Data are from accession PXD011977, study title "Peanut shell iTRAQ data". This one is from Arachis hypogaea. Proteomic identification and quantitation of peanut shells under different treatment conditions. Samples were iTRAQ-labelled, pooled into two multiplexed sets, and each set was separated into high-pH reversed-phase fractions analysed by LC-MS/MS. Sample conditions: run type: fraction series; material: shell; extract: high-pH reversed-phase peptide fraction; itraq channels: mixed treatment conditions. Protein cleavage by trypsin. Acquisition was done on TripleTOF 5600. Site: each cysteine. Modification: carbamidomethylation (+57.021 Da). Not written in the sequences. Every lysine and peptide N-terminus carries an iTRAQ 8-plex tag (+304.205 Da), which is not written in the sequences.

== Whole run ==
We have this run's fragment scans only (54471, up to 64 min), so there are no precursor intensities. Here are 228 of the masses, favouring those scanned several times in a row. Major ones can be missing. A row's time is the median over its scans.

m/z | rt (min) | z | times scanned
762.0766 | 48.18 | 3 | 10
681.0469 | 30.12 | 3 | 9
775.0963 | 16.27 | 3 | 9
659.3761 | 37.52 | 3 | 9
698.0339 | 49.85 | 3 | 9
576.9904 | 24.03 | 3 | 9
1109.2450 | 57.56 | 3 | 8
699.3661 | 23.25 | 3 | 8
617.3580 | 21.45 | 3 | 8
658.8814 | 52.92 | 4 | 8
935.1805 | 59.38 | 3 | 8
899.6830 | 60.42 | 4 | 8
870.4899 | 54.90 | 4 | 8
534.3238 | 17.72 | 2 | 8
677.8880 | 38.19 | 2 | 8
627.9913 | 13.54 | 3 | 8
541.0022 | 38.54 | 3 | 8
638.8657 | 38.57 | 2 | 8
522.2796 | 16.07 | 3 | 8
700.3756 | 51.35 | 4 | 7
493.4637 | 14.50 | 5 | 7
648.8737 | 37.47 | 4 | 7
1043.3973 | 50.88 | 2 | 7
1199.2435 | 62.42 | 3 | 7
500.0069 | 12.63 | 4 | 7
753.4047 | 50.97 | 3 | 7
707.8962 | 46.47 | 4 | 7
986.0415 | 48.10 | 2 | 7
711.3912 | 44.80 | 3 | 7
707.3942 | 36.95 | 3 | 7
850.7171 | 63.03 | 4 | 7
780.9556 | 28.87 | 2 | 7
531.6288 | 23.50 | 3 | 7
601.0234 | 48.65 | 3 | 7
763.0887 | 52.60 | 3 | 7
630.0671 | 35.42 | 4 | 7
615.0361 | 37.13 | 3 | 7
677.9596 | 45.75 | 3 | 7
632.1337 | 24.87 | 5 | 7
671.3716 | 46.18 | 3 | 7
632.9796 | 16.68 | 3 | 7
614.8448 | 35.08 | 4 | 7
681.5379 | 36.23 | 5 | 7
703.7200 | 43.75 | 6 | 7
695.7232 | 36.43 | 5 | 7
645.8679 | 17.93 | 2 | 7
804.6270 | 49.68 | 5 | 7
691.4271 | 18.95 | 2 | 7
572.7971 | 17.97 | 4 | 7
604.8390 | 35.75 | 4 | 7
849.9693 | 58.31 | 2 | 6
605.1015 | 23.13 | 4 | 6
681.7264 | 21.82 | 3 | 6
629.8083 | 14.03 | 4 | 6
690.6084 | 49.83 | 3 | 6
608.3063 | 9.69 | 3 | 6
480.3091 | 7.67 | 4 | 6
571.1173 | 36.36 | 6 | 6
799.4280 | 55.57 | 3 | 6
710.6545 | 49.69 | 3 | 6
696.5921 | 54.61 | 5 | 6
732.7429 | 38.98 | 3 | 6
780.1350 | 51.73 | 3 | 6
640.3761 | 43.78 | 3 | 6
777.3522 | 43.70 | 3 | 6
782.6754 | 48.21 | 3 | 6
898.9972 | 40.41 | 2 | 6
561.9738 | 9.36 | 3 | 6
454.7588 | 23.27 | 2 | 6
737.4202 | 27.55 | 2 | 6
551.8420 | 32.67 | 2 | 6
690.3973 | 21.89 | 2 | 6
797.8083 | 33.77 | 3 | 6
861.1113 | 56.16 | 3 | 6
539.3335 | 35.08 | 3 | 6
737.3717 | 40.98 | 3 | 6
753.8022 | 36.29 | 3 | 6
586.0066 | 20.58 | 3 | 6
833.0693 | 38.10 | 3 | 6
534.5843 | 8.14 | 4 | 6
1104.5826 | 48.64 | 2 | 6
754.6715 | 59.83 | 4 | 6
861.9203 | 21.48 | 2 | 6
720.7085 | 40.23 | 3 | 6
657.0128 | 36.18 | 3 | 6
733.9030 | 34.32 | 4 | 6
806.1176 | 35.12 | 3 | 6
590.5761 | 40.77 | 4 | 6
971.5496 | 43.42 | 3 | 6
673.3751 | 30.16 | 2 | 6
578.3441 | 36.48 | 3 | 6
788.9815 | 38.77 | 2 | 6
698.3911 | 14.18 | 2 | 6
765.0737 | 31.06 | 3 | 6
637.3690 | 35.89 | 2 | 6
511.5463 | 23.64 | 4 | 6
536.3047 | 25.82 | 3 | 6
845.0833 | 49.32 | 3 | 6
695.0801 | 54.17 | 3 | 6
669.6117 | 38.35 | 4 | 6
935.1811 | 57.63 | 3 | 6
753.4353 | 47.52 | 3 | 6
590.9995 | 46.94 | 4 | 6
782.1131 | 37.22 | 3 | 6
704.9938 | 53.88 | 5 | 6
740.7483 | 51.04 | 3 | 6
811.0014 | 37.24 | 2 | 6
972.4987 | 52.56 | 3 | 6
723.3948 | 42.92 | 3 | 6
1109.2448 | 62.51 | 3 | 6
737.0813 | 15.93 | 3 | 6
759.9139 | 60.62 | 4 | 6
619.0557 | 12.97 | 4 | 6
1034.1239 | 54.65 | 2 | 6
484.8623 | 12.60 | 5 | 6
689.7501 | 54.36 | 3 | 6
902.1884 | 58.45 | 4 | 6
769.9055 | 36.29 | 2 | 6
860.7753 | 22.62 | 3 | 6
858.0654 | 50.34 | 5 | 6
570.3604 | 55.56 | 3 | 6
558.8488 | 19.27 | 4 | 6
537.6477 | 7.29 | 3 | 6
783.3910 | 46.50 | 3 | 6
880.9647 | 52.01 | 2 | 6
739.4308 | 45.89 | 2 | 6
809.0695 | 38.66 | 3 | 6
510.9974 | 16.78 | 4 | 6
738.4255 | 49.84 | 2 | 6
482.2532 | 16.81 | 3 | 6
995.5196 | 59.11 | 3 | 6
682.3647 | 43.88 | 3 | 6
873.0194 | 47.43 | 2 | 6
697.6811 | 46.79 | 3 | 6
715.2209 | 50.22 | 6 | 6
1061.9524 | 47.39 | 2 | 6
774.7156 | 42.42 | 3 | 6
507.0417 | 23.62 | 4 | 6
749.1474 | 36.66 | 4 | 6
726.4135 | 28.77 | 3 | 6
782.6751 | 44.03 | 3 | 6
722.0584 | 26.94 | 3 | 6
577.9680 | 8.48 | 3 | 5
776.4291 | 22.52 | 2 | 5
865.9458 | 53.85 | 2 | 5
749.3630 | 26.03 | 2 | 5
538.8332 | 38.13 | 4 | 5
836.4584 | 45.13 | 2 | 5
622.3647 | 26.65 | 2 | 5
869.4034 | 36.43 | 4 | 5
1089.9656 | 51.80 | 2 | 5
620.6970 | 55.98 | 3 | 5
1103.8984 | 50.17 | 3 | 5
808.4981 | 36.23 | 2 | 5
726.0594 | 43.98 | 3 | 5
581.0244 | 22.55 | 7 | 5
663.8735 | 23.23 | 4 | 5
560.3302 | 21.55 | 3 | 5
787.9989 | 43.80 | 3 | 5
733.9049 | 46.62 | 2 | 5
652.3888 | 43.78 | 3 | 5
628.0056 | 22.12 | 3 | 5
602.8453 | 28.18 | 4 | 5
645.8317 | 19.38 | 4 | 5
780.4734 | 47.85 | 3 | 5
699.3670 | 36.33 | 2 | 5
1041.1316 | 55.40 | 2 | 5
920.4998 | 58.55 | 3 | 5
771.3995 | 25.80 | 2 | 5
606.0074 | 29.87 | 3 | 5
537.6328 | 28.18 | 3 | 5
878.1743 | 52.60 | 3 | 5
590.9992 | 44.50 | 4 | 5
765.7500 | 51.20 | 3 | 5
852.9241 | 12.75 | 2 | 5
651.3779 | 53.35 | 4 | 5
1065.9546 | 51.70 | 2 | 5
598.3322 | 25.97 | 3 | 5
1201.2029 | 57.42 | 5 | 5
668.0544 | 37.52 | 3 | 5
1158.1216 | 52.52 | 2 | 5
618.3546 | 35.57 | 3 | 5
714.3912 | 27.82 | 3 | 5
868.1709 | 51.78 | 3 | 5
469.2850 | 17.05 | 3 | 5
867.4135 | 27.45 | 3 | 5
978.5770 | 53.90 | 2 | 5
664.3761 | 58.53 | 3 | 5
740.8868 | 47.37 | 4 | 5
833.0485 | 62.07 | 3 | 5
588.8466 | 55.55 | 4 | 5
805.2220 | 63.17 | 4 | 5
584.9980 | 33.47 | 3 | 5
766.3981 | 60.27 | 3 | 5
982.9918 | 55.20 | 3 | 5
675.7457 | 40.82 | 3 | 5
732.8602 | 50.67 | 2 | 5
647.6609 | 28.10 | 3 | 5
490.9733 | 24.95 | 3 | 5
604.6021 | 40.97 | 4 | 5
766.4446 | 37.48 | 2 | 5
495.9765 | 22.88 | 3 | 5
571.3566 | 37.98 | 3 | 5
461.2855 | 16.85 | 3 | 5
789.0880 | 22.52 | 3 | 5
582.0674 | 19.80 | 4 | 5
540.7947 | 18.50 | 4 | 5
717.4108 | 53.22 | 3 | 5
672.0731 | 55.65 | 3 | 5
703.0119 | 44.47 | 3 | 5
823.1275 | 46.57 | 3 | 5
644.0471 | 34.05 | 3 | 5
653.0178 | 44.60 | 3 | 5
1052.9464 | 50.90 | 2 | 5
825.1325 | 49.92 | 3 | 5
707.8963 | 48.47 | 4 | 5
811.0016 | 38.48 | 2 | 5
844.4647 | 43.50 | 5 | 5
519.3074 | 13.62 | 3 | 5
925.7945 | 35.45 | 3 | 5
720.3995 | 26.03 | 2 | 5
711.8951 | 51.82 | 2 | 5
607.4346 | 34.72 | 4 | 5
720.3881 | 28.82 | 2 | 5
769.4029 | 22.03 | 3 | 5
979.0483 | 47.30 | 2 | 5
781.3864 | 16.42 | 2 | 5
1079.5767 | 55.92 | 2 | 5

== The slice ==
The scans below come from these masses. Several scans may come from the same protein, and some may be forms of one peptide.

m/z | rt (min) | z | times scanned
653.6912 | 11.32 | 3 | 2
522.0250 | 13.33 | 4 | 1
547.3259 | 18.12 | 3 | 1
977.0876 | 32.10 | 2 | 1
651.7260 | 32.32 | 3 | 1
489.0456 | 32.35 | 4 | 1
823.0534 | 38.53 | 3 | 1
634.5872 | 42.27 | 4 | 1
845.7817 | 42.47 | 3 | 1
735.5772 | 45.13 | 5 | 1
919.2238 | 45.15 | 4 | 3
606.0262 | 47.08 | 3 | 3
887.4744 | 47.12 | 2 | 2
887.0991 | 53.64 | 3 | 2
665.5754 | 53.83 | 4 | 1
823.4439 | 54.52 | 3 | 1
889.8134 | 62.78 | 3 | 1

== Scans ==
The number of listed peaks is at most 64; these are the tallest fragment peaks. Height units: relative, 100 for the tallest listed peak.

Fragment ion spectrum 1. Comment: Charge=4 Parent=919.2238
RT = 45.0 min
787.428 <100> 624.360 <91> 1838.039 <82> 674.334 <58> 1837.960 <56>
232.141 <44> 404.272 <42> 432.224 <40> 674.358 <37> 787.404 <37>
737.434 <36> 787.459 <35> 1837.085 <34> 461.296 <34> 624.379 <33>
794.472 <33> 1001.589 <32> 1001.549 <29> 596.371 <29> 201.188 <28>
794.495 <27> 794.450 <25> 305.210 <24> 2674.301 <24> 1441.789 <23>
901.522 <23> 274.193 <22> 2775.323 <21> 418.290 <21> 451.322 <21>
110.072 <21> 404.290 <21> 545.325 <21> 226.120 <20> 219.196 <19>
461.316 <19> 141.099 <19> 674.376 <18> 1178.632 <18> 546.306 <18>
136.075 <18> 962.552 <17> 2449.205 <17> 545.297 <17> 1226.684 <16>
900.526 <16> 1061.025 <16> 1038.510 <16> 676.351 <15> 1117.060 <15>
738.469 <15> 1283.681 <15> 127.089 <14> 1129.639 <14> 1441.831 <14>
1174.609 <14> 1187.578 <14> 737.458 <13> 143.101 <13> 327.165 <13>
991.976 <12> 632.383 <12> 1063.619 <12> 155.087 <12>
Possible sequences:
1. VGYIGPATDFNYDHQHLGTGPQTLLEIAEGR (secure, 99%)
From: NADH dehydrogenase [ubiquinone] iron-sulfur protein 1, mitochondrial (Ahy_A03g011295, A0A445DQB8)
Peak identities:
110.07 → H immonium
136.08 → Y immonium
226.12 → internal PQ
232.14 → y(2)
327.17 → internal PQT
432.22 → y(4)
461.30 → b(2)
545.30 → y(5)
596.37 → a(3)
624.36 → b(3)
674.36 → y(6)
737.46 → b(4)
787.43 → y(7)
794.47 → b(5)
900.53 → y(8)
962.55 → b(7)
991.98 → b(15)(2+)
1001.55 → y(9)
1063.62 → b(8)
1117.06 → b(17)(2+)
1129.64 → y(10)
1178.63 → b(9)
1187.58 → b(19)-NH3(2+)
1226.68 → y(11)
1283.68 → y(12)
1441.79 → y(14)

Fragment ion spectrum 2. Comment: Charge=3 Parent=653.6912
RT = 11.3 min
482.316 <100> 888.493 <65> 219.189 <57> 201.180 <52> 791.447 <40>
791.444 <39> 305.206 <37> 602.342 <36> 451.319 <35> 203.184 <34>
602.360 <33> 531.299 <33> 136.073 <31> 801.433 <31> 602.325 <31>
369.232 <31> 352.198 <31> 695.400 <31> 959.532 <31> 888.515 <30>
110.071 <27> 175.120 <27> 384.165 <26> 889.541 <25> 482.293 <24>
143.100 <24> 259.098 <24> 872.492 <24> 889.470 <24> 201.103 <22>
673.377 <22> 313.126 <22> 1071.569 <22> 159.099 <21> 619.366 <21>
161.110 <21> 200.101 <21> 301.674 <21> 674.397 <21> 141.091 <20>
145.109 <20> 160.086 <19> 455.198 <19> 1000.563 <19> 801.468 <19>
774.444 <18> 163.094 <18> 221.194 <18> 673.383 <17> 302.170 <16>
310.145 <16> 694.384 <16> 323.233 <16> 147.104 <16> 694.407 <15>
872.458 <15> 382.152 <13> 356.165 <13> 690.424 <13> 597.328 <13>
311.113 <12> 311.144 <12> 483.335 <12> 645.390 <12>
Possible sequences:
1. PEAAQAQAPPPDLPPR (secure, 99%)
From: NADH dehydrogenase [ubiquinone] iron-sulfur protein 1, mitochondrial (Ahy_A03g011295, A0A445DQB8)
Peak identities:
175.12 → y(1)
352.20 → y(3)-NH3
369.23 → y(3)
482.32 → y(4)
531.30 → b(2)
597.33 → y(5)
602.34 → b(3)
645.39 → a(4)
673.38 → b(4)
694.38 → y(6)
791.44 → y(7)
801.43 → b(5)
872.49 → b(6)
888.49 → y(8)
959.53 → y(9)
1071.57 → b(8)

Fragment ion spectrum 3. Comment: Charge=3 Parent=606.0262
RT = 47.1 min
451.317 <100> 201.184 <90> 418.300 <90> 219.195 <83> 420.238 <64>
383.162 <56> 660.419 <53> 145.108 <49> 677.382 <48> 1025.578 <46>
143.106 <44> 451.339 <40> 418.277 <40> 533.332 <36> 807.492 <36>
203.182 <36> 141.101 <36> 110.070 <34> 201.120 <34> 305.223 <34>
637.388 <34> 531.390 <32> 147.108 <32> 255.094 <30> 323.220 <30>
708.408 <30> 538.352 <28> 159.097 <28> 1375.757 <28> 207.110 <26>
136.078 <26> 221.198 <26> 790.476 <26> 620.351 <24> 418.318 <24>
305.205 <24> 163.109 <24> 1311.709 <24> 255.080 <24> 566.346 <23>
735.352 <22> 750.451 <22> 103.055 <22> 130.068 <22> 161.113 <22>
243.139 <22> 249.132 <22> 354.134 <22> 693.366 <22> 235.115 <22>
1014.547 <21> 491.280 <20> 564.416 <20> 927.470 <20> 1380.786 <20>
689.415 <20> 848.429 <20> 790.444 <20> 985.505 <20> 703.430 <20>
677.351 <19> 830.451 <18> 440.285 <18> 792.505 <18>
Possible sequences:
1. DLSGLFSLDLK (secure, 98%)
From: Hexosyltransferase (Ahy_A08g039737, A0A445BXE3)
Peak identities:
420.24 → b(1)
440.29 → y(5)(2+)
451.32 → y(1)
533.33 → b(2)
620.35 → b(3)
677.38 → b(4)
790.48 → b(5)
792.51 → y(4)

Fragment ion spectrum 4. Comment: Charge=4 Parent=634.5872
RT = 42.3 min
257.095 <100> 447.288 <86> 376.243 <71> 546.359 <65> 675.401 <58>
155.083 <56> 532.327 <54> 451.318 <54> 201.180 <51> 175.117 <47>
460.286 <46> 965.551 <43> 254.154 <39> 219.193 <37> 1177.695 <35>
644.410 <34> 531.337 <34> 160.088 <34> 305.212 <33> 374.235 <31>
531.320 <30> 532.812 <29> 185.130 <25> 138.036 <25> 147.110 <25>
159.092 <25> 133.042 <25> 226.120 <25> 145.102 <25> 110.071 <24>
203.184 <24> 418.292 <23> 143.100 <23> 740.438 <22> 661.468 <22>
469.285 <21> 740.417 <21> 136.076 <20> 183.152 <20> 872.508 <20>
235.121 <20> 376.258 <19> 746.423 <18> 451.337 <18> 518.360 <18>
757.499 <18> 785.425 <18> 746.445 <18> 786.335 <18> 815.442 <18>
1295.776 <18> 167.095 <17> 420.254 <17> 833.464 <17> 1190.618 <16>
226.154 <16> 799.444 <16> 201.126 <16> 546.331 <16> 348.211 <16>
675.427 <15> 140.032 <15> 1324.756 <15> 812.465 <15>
Possible sequences:
1. AAVEASCPGVVSCADILALATR (secure, 99%)
From: Peroxidase (Ahy_A06g029711, A0A445CU35)
Peak identities:
133.04 → C(cam) immonium
175.12 → y(1)
305.21 → whole tag
376.24 → b(1)
447.29 → b(2)
460.29 → y(4)
518.36 → a(3)
531.32 → y(5)
546.36 → b(3)
644.41 → y(6)
675.40 → b(4)
746.45 → b(5)
757.50 → y(7)
815.44 → b(6)-H2O
833.46 → b(6)
872.51 → y(8)
1190.62 → y(11)

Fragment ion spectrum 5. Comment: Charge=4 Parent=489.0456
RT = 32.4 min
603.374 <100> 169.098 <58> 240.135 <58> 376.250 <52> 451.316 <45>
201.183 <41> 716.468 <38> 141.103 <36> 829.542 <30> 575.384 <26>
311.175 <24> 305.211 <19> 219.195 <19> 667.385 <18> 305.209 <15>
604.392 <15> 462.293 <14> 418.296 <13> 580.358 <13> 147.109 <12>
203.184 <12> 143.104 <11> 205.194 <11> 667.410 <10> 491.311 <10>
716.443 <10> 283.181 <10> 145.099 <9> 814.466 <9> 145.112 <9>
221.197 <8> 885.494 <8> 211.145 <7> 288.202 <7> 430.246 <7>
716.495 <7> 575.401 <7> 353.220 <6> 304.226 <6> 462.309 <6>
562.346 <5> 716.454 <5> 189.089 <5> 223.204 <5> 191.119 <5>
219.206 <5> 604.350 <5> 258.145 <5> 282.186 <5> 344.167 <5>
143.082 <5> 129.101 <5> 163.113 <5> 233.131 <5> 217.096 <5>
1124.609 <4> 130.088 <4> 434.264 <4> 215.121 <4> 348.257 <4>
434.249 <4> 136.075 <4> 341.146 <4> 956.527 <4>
Possible sequences:
1. ANIILPAAAFSEK (secure, 99%)
From: NADH dehydrogenase [ubiquinone] iron-sulfur protein 1, mitochondrial (Ahy_A03g011295, A0A445DQB8)
Peak identities:
240.14 → internal PAA
305.21 → whole tag
348.26 → a(1)
376.25 → b(1)
434.25 → y(5)-H2O(2+)
451.32 → y(1)
462.29 → a(2)
562.35 → y(2)-H2O
575.38 → a(3)
580.36 → y(2)
603.37 → b(3)
667.39 → y(3)
716.45 → b(4)
814.47 → y(4)
829.54 → b(5)
885.49 → y(5)
956.53 → y(6)
1124.61 → y(8)

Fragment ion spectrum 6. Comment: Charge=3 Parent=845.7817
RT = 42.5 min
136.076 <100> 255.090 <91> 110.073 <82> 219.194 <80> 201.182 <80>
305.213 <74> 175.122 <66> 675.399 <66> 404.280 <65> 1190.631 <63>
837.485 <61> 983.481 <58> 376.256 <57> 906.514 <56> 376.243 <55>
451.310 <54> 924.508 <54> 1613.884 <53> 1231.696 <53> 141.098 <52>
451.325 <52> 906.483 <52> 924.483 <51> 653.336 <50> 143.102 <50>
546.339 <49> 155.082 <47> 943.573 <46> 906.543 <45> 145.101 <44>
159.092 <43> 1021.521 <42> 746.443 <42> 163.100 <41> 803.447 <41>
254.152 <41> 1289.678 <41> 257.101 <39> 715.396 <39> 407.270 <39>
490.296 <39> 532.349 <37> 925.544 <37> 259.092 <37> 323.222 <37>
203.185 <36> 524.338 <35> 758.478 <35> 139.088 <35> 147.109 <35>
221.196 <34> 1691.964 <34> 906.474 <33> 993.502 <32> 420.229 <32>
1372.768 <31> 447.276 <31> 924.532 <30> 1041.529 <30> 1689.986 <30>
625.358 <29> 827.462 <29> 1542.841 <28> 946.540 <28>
The same neutral mass as scan 4, at another charge and at about the same time. Shared peaks include scan 4's b(4), b(5), y(1) and y(11).
Possible sequences:
1. AAVEASCPGVVSCADILALATR (probable, 85%)
From: Peroxidase (Ahy_A06g029711, A0A445CU35)
Peak identities:
175.12 → y(1)
305.21 → whole tag
376.26 → b(1)
675.40 → b(4)
746.44 → b(5)
925.54 → y(9)-H2O
943.57 → y(9)
993.50 → b(7)
1190.63 → y(11)
1289.68 → y(12)
1542.84 → y(15)

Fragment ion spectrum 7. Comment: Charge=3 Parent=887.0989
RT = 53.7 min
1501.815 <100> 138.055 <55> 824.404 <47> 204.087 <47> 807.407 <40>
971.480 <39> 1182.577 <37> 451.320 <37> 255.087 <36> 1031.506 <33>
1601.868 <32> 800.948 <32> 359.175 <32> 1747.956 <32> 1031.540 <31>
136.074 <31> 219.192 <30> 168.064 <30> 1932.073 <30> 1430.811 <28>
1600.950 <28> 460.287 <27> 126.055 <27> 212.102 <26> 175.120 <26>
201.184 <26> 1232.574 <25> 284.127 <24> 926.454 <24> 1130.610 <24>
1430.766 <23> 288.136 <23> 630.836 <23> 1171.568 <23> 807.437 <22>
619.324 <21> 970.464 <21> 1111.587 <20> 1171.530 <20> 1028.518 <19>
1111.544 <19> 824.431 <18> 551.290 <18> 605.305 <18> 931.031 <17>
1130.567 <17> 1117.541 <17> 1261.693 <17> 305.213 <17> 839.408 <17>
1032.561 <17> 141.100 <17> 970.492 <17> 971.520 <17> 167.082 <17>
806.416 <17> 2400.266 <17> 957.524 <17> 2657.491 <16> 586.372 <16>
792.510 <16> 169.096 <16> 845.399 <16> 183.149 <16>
Possible sequences:
1. MDTTAFGTAVENFYMTDAITR (probable, 90%)
From: a variant or close relative of NADH dehydrogenase [ubiquinone] iron-sulfur protein 1, mitochondrial (Ahy_A03g011295, A0A445DQB8)
Peak identities:
136.07 → Y immonium
175.12 → y(1)
305.21 → whole tag
460.29 → y(4)
551.29 → b(2)
806.42 → b(5)-H2O
807.41 → y(7)
824.40 → b(5)
970.46 → y(8)
971.48 → b(6)
1028.52 → b(7)
1111.54 → b(8)-H2O
1117.54 → y(9)
1182.58 → b(9)-H2O

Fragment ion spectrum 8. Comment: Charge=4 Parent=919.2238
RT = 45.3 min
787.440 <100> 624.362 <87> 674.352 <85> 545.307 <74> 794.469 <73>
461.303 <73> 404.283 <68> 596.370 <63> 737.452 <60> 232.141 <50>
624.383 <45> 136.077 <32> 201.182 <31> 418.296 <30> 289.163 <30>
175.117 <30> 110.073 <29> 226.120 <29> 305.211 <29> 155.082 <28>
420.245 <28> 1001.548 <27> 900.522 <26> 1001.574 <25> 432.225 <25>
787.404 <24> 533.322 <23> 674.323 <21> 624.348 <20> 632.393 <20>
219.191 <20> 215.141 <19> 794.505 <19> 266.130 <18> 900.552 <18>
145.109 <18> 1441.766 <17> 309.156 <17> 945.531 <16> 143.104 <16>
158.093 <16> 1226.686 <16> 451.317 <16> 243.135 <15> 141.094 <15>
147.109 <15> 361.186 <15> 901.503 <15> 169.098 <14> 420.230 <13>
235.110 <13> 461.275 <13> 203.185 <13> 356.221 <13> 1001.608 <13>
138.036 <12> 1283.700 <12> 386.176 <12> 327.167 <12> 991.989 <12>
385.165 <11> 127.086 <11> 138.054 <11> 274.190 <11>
Same precursor as scan 1 and at about the same time. The peaks in common include that scan's y(4), y(5), y(6), y(7), y(8), y(11), y(12) and y(14).
Possible sequences:
1. VGYIGPATDFNYDHQHLGTGPQTLLEIAEGR (secure, 99%)
From: NADH dehydrogenase [ubiquinone] iron-sulfur protein 1, mitochondrial (Ahy_A03g011295, A0A445DQB8)
Peak identities:
110.07 → H immonium
127.09 → internal GP-CO
136.08 → Y immonium
155.08 → internal GP
158.09 → y(1)-NH3
169.10 → internal PA
175.12 → y(1)
215.14 → internal TL
226.12 → internal PQ
232.14 → y(2)
243.14 → internal LE
309.16 → internal PQT-H2O
327.17 → internal PQT
356.22 → internal LLE
361.19 → y(3)
404.28 → b(1)
432.23 → y(4)
461.30 → b(2)
545.31 → y(5)
596.37 → a(3)
624.36 → b(3)
674.35 → y(6)
737.45 → b(4)
787.44 → y(7)
794.47 → b(5)
900.52 → y(8)
991.99 → b(15)(2+)
1001.57 → y(9)
1226.69 → y(11)
1283.70 → y(12)
1441.77 → y(14)

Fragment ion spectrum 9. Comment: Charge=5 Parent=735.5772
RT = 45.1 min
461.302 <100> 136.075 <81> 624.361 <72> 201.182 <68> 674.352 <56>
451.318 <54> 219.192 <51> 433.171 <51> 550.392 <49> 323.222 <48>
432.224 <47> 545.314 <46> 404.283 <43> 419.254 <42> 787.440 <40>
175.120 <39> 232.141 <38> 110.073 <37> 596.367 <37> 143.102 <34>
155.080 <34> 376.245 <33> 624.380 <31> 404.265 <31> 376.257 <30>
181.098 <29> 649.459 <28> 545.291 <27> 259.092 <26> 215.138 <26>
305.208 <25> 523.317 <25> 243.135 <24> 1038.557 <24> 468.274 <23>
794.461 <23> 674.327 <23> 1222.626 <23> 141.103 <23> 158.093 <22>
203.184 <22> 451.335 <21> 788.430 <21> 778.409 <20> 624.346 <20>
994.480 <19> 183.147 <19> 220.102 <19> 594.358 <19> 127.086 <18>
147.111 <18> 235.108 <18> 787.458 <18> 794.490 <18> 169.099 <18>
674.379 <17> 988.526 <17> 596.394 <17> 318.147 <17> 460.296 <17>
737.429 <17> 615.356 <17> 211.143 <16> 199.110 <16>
Same neutral mass as scan 1, at another charge and at about the same time. The peaks in common include that scan's b(2), b(3), b(5), y(2), y(4), y(6) and y(7).
Possible sequences:
1. VGYIGPATDFNYDHQHLGTGPQTLLEIAEGR (probable, 90%)
From: NADH dehydrogenase [ubiquinone] iron-sulfur protein 1, mitochondrial (Ahy_A03g011295, A0A445DQB8)
Peak identities:
110.07 → H immonium
136.08 → Y immonium
158.09 → y(1)-NH3
175.12 → y(1)
181.10 → y(3)(2+)
232.14 → y(2)
404.28 → b(1)
432.22 → y(4)
461.30 → b(2)
545.31 → y(5)
596.37 → a(3)
624.36 → b(3)
674.35 → y(6)
787.44 → y(7)
794.46 → b(5)

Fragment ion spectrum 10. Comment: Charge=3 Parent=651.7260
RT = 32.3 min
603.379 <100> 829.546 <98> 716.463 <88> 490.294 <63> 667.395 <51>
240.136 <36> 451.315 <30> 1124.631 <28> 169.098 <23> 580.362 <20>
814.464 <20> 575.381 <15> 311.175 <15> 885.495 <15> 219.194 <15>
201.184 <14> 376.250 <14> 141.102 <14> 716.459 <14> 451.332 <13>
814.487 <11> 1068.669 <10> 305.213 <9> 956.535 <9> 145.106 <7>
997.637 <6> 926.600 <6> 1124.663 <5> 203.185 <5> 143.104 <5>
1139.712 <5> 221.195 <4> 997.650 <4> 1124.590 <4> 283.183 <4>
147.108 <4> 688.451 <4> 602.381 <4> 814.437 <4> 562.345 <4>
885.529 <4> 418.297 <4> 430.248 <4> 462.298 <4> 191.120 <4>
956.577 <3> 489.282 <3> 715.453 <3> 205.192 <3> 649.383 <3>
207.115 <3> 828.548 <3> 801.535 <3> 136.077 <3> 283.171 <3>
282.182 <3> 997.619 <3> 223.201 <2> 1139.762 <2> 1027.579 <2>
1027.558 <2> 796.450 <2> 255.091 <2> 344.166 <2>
The same neutral mass as scan 5, at another charge and at about the same time. The peaks in common include scan 5's b(5), y(1), y(2), y(3), y(4), y(5), y(6) and y(8).
Possible sequences:
1. ANIILPAAAFSEK (secure, 99%)
From: NADH dehydrogenase [ubiquinone] iron-sulfur protein 1, mitochondrial (Ahy_A03g011295, A0A445DQB8)
Peak identities:
141.10 → internal PA-CO
169.10 → internal PA
240.14 → internal PAA
282.18 → internal LPA
305.21 → whole tag
376.25 → b(1)
451.32 → y(1)
462.30 → a(2)
490.29 → b(2)
562.35 → y(2)-H2O
575.38 → a(3)
580.36 → y(2)
603.38 → b(3)
649.38 → y(3)-H2O
667.40 → y(3)
716.46 → b(4)
796.45 → y(4)-H2O
814.46 → y(4)
829.55 → b(5)
885.50 → y(5)
926.60 → b(6)
956.54 → y(6)
997.64 → b(7)
1027.58 → y(7)
1068.67 → b(8)
1124.63 → y(8)
1139.71 → b(9)

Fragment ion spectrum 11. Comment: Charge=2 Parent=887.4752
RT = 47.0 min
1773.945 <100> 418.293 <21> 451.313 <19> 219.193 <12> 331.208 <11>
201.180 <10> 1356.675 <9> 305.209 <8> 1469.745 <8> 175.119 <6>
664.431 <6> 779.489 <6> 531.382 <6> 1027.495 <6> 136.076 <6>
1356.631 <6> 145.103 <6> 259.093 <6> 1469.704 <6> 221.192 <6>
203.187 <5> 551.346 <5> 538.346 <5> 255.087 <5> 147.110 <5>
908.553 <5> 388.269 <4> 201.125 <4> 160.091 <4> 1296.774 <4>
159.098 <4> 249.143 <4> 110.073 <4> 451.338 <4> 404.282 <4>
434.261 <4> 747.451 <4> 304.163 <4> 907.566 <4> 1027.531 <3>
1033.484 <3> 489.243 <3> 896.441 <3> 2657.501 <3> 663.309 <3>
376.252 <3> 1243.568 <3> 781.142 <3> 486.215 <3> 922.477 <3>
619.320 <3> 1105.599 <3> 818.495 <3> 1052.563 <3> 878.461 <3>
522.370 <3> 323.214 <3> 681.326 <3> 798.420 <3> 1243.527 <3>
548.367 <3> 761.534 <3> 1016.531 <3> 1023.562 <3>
Possible sequences:
1. ILTDMSSLYDVGR (secure, 99%)
From: Myosin-1-3 N-terminal SH3 domain-containing protein (Ahy_A03g015048, A0A445DZJ0)
Peak identities:
136.08 → Y immonium
175.12 → y(1)
331.21 → y(3)
418.29 → b(1)
531.38 → b(2)
747.45 → b(4)
878.46 → prec-H2O(2+)
896.44 → y(8)
1027.50 → y(9)
1052.56 → b(7)
1243.57 → y(11)
1356.63 → y(12)
1773.95 → prec

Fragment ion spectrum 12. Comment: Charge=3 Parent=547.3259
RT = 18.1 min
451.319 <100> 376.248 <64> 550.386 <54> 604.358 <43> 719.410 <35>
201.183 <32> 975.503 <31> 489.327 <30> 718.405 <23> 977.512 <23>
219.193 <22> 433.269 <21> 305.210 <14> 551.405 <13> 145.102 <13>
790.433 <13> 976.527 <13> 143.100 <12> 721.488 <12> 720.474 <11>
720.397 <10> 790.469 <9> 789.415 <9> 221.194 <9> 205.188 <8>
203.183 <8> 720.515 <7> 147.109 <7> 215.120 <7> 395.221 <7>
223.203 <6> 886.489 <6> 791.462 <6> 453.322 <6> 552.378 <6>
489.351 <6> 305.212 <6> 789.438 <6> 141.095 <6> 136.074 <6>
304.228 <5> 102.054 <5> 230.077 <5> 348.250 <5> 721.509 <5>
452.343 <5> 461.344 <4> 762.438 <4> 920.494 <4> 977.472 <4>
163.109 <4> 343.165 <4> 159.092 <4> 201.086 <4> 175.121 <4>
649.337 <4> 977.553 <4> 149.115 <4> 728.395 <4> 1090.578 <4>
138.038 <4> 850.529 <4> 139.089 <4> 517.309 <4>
Possible sequences: none found

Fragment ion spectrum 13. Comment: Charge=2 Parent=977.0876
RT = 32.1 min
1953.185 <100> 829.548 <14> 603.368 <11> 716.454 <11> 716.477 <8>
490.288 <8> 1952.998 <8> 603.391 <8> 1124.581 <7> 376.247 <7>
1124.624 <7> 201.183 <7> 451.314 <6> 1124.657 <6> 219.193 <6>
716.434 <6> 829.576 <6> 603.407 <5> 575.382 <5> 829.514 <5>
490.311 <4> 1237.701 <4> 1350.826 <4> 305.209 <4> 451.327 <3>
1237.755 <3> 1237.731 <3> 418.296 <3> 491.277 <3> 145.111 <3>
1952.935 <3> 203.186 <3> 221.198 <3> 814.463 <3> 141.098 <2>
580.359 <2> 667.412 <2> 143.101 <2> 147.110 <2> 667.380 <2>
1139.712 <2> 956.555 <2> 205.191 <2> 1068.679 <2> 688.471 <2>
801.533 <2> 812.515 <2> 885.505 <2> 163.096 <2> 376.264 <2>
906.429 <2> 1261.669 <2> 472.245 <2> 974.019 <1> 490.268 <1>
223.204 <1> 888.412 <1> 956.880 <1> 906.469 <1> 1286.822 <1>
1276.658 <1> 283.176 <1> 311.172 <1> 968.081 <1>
The same neutral mass as scan 10, at another charge and at about the same time. The peaks in common include scan 10's b(8), b(9), y(1), y(2), y(3), y(4), y(5) and y(8).
Possible sequences:
1. ANIILPAAAFSEK (secure, 99%)
From: NADH dehydrogenase [ubiquinone] iron-sulfur protein 1, mitochondrial (Ahy_A03g011295, A0A445DQB8)
Peak identities:
305.21 → whole tag
311.17 → internal PAAA
376.25 → b(1)
451.31 → y(1)
490.29 → b(2)
575.38 → a(3)
580.36 → y(2)
603.37 → b(3)
667.38 → y(3)
716.45 → b(4)
812.52 → b(5)-NH3
814.46 → y(4)
829.55 → b(5)
885.51 → y(5)
968.08 → prec-H2O(2+)
1068.68 → b(8)
1124.62 → y(8)
1139.71 → b(9)
1237.70 → y(9)

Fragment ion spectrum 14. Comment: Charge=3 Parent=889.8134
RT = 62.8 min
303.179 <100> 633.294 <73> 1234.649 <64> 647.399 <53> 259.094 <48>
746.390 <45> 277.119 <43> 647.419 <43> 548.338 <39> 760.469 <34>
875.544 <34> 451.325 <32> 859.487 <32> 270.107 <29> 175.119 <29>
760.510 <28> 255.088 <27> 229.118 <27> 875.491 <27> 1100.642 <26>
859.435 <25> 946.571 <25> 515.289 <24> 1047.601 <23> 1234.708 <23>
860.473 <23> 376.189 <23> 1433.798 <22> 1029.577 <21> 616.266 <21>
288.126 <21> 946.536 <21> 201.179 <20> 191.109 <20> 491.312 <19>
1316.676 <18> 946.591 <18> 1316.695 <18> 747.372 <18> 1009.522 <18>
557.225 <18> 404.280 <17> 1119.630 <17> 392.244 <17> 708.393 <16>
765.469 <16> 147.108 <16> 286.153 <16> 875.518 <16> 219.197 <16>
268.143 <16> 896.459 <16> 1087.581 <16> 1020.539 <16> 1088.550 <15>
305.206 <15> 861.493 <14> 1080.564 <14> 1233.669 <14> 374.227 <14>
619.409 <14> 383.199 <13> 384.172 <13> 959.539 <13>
Possible sequences:
1. SVGVIDATADTVFEVILNTDQR (secure, 99%)
From: START domain-containing protein (Ahy_B01g055238, A0A445AVS1)
Peak identities:
175.12 → y(1)
229.12 → internal ID
277.12 → internal FE
286.15 → y(2)-NH3
303.18 → y(2)
376.19 → internal VFE
392.24 → b(1)
491.31 → b(2)
548.34 → b(3)
616.27 → y(5)-NH3
619.41 → a(4)
633.29 → y(5)
647.40 → b(4)
746.39 → y(6)
875.52 → b(6)
946.54 → b(7)
1029.58 → b(8)-H2O
1047.60 → b(8)
1080.56 → y(20)-NH3(2+)
1087.58 → y(9)
1100.64 → b(9)-H2O
1233.67 → b(10)
1234.65 → y(10)
1316.68 → y(11)-NH3
1316.70 → b(11)-H2O
1433.80 → b(12)

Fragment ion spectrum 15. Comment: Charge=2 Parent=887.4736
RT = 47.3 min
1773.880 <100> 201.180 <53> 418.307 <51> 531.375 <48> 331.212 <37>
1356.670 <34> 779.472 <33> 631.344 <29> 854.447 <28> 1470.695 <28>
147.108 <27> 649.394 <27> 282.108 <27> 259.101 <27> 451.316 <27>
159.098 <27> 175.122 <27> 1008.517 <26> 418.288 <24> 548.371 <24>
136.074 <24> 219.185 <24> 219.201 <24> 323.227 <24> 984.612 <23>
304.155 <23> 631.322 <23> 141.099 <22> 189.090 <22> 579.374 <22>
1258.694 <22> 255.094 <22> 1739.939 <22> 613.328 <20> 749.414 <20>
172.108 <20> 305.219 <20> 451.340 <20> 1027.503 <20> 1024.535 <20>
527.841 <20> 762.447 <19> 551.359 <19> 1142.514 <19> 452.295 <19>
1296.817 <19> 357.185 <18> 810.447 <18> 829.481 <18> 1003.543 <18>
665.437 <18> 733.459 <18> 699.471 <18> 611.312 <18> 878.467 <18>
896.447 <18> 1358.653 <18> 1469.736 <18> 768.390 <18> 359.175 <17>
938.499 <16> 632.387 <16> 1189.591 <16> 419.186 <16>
The same precursor as scan 11 and at about the same time. Recurring here: that scan's b(1), b(2), y(1), y(3), y(8) and y(9).
Possible sequences:
1. ILTDMSSLYDVGR (secure, 99%)
From: Myosin-1-3 N-terminal SH3 domain-containing protein (Ahy_A03g015048, A0A445DZJ0)
Peak identities:
136.07 → Y immonium
175.12 → y(1)
331.21 → y(3)
418.29 → b(1)
531.38 → b(2)
878.47 → prec-H2O(2+)
896.45 → y(8)
1027.50 → y(9)
1142.51 → y(10)
1356.67 → y(12)

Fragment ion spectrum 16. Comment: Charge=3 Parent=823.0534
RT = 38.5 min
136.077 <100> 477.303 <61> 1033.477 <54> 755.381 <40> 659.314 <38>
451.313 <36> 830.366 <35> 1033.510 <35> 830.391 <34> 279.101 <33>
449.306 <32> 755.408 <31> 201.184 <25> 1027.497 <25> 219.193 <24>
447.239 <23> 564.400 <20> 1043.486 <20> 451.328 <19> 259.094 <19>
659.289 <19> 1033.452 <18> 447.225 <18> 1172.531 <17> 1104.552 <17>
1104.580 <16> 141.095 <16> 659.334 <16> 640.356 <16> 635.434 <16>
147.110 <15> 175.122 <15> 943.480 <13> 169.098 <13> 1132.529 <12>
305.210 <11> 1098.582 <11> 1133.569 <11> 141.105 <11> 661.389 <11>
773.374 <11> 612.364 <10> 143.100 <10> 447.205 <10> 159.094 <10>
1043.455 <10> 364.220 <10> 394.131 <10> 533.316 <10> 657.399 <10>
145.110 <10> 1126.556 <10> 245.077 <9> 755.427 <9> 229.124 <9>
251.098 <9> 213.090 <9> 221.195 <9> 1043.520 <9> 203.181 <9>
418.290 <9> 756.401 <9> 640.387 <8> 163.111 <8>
Possible sequences:
1. DHHNNQDGIELSGPSDTNGR (uncertain, 40%)
From: SAM domain-containing protein (Ahy_A03g012427, A0A445DTD1), if the peptide is right
Peak identities:
175.12 → y(1)
447.23 → y(4)
659.31 → b(9)-H2O(2+)
773.37 → y(15)(2+)
830.39 → y(16)(2+)
1033.48 → b(6)-NH3
1132.53 → y(11)

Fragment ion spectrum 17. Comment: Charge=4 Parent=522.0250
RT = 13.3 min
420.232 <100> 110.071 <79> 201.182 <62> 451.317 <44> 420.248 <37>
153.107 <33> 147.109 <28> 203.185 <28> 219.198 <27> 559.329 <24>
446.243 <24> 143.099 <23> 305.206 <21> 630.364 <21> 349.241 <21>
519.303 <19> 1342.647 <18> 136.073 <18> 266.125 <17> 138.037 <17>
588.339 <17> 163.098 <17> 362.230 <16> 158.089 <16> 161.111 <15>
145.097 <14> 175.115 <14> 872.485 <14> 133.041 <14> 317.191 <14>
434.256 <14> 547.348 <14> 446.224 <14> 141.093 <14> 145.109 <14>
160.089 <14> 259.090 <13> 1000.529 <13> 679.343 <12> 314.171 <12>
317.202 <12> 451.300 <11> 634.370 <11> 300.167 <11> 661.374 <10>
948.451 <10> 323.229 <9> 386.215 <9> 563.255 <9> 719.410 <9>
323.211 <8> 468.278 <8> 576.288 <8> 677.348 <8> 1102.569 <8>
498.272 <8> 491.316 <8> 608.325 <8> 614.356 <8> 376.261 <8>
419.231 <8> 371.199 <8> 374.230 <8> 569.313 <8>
Possible sequences:
1. DVCTPAHQELALEAAR (secure, 99%)
From: Fibronectin type III-like domain-containing protein (Ahy_B04g070162, A0A444ZFA5)
Peak identities:
110.07 → H immonium
158.09 → y(1)-NH3
300.17 → y(3)-NH3
314.17 → internal ELA
317.19 → y(3)
420.23 → b(1)
446.24 → y(4)
491.32 → a(2)
519.30 → b(2)
559.33 → y(5)
569.31 → y(10)(2+)
630.36 → y(6)
679.34 → b(3)
872.49 → y(8)
1000.53 → y(9)
1342.65 → b(9)

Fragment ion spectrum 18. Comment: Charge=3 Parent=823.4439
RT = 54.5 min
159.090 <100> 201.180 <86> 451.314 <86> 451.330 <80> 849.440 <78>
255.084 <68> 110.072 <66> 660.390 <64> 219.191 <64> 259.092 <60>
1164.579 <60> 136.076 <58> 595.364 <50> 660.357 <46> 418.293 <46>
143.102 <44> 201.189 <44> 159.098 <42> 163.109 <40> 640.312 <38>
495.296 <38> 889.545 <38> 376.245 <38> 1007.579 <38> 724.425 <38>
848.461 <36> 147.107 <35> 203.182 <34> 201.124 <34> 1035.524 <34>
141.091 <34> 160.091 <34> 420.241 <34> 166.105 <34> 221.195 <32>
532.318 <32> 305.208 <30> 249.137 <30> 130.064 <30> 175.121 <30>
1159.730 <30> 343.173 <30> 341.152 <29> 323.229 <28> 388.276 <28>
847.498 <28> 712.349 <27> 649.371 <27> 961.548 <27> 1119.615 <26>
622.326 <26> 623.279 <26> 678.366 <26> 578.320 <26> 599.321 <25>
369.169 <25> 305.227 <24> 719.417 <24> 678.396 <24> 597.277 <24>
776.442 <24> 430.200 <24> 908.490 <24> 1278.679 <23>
Possible sequences:
1. AMDLNWELLAPWEGSK (secure, 99%)
From: soluble epoxide hydrolase (Ahy_A01g004803, A0A445EX59)
Peak identities:
159.09 → W immonium
376.25 → b(1)
451.31 → y(1)
595.36 → y(3)
622.33 → b(3)
724.43 → y(4)
849.44 → b(5)
1035.52 → b(6)
1164.58 → b(7)

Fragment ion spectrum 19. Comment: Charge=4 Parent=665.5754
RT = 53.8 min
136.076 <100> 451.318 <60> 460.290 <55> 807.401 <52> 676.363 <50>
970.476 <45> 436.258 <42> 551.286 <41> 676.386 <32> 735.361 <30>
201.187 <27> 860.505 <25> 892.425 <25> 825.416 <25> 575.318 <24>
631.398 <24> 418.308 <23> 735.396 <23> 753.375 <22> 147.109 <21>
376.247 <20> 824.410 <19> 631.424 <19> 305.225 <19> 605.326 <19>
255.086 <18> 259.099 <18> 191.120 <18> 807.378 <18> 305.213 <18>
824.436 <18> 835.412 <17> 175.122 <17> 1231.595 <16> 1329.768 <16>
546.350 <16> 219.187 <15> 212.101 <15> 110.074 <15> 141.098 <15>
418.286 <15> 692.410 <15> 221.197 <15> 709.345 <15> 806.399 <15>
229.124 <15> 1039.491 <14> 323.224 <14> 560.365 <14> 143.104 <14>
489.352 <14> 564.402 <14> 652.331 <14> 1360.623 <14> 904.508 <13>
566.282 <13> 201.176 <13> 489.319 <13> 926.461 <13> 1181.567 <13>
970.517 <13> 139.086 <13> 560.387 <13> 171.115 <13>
Same neutral mass as scan 7, at another charge and at about the same time. Shared peaks include that scan's b(2), b(5), y(1), y(4), y(7) and y(8).
Possible sequences:
1. MDTTAFGTAVENFYMTDAITR (secure, 99%)
From: a variant or close relative of NADH dehydrogenase [ubiquinone] iron-sulfur protein 1, mitochondrial (Ahy_A03g011295, A0A445DQB8)
Peak identities:
136.08 → Y immonium
171.12 → internal AV
175.12 → y(1)
305.21 → whole tag
436.26 → b(1)
460.29 → y(4)
551.29 → b(2)
575.32 → y(5)
652.33 → b(3)
676.36 → y(6)
735.36 → b(4)-H2O
753.38 → b(4)
806.40 → b(5)-H2O
807.38 → y(14)-H2O(2+)
807.40 → y(7)
824.41 → b(5)
970.48 → y(8)
1231.60 → y(10)
1360.62 → y(11)

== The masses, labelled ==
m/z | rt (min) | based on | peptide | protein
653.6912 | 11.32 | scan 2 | PEAAQAQAPPPDLPPR | NADH dehydrogenase [ubiquinone] iron-sulfur protein 1, mitochondrial (A0A445DQB8)
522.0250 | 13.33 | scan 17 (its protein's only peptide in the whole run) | DVCTPAHQELALEAAR | Fibronectin type III-like domain-containing protein (A0A444ZFA5) (rests on one peptide)
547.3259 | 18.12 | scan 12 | unassigned | -
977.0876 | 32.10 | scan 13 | ANIILPAAAFSEK | NADH dehydrogenase [ubiquinone] iron-sulfur protein 1, mitochondrial (A0A445DQB8)
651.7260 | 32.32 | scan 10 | ANIILPAAAFSEK | NADH dehydrogenase [ubiquinone] iron-sulfur protein 1, mitochondrial (A0A445DQB8)
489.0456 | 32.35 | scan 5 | ANIILPAAAFSEK | NADH dehydrogenase [ubiquinone] iron-sulfur protein 1, mitochondrial (A0A445DQB8)
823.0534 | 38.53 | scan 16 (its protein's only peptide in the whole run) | DHHNNQDGIELSGPSDTNGR (only a guess) | SAM domain-containing protein (A0A445DTD1), if the peptide is right (rests on one peptide)
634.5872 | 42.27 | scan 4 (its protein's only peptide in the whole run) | AAVEASCPGVVSCADILALATR | Peroxidase (A0A445CU35) (rests on one peptide)
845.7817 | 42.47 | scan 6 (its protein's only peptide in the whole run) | AAVEASCPGVVSCADILALATR | Peroxidase (A0A445CU35) (rests on one peptide)
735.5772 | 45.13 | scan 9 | VGYIGPATDFNYDHQHLGTGPQTLLEIAEGR | NADH dehydrogenase [ubiquinone] iron-sulfur protein 1, mitochondrial (A0A445DQB8)
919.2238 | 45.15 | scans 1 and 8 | VGYIGPATDFNYDHQHLGTGPQTLLEIAEGR | NADH dehydrogenase [ubiquinone] iron-sulfur protein 1, mitochondrial (A0A445DQB8)
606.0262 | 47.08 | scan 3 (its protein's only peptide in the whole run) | DLSGLFSLDLK | Hexosyltransferase (A0A445BXE3) (rests on one peptide)
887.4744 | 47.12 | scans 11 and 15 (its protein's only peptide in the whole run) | ILTDMSSLYDVGR | Myosin-1-3 N-terminal SH3 domain-containing protein (A0A445DZJ0) (rests on one peptide)
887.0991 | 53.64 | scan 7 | MDTTAFGTAVENFYMTDAITR | a variant or close relative of NADH dehydrogenase [ubiquinone] iron-sulfur protein 1, mitochondrial (A0A445DQB8)
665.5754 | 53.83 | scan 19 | MDTTAFGTAVENFYMTDAITR | a variant or close relative of NADH dehydrogenase [ubiquinone] iron-sulfur protein 1, mitochondrial (A0A445DQB8)
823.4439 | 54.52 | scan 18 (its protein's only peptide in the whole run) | AMDLNWELLAPWEGSK | soluble epoxide hydrolase (A0A445EX59) (rests on one peptide)
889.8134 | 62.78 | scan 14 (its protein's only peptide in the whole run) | SVGVIDATADTVFEVILNTDQR | START domain-containing protein (A0A445AVS1) (rests on one peptide)

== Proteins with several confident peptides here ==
- Scans 1, 2, 5, 7, 8, 9, 10, 13 and 19: 4 peptides of NADH dehydrogenase [ubiquinone] iron-sulfur protein 1, mitochondrial (Ahy_A03g011295, A0A445DQB8) or of its close relatives.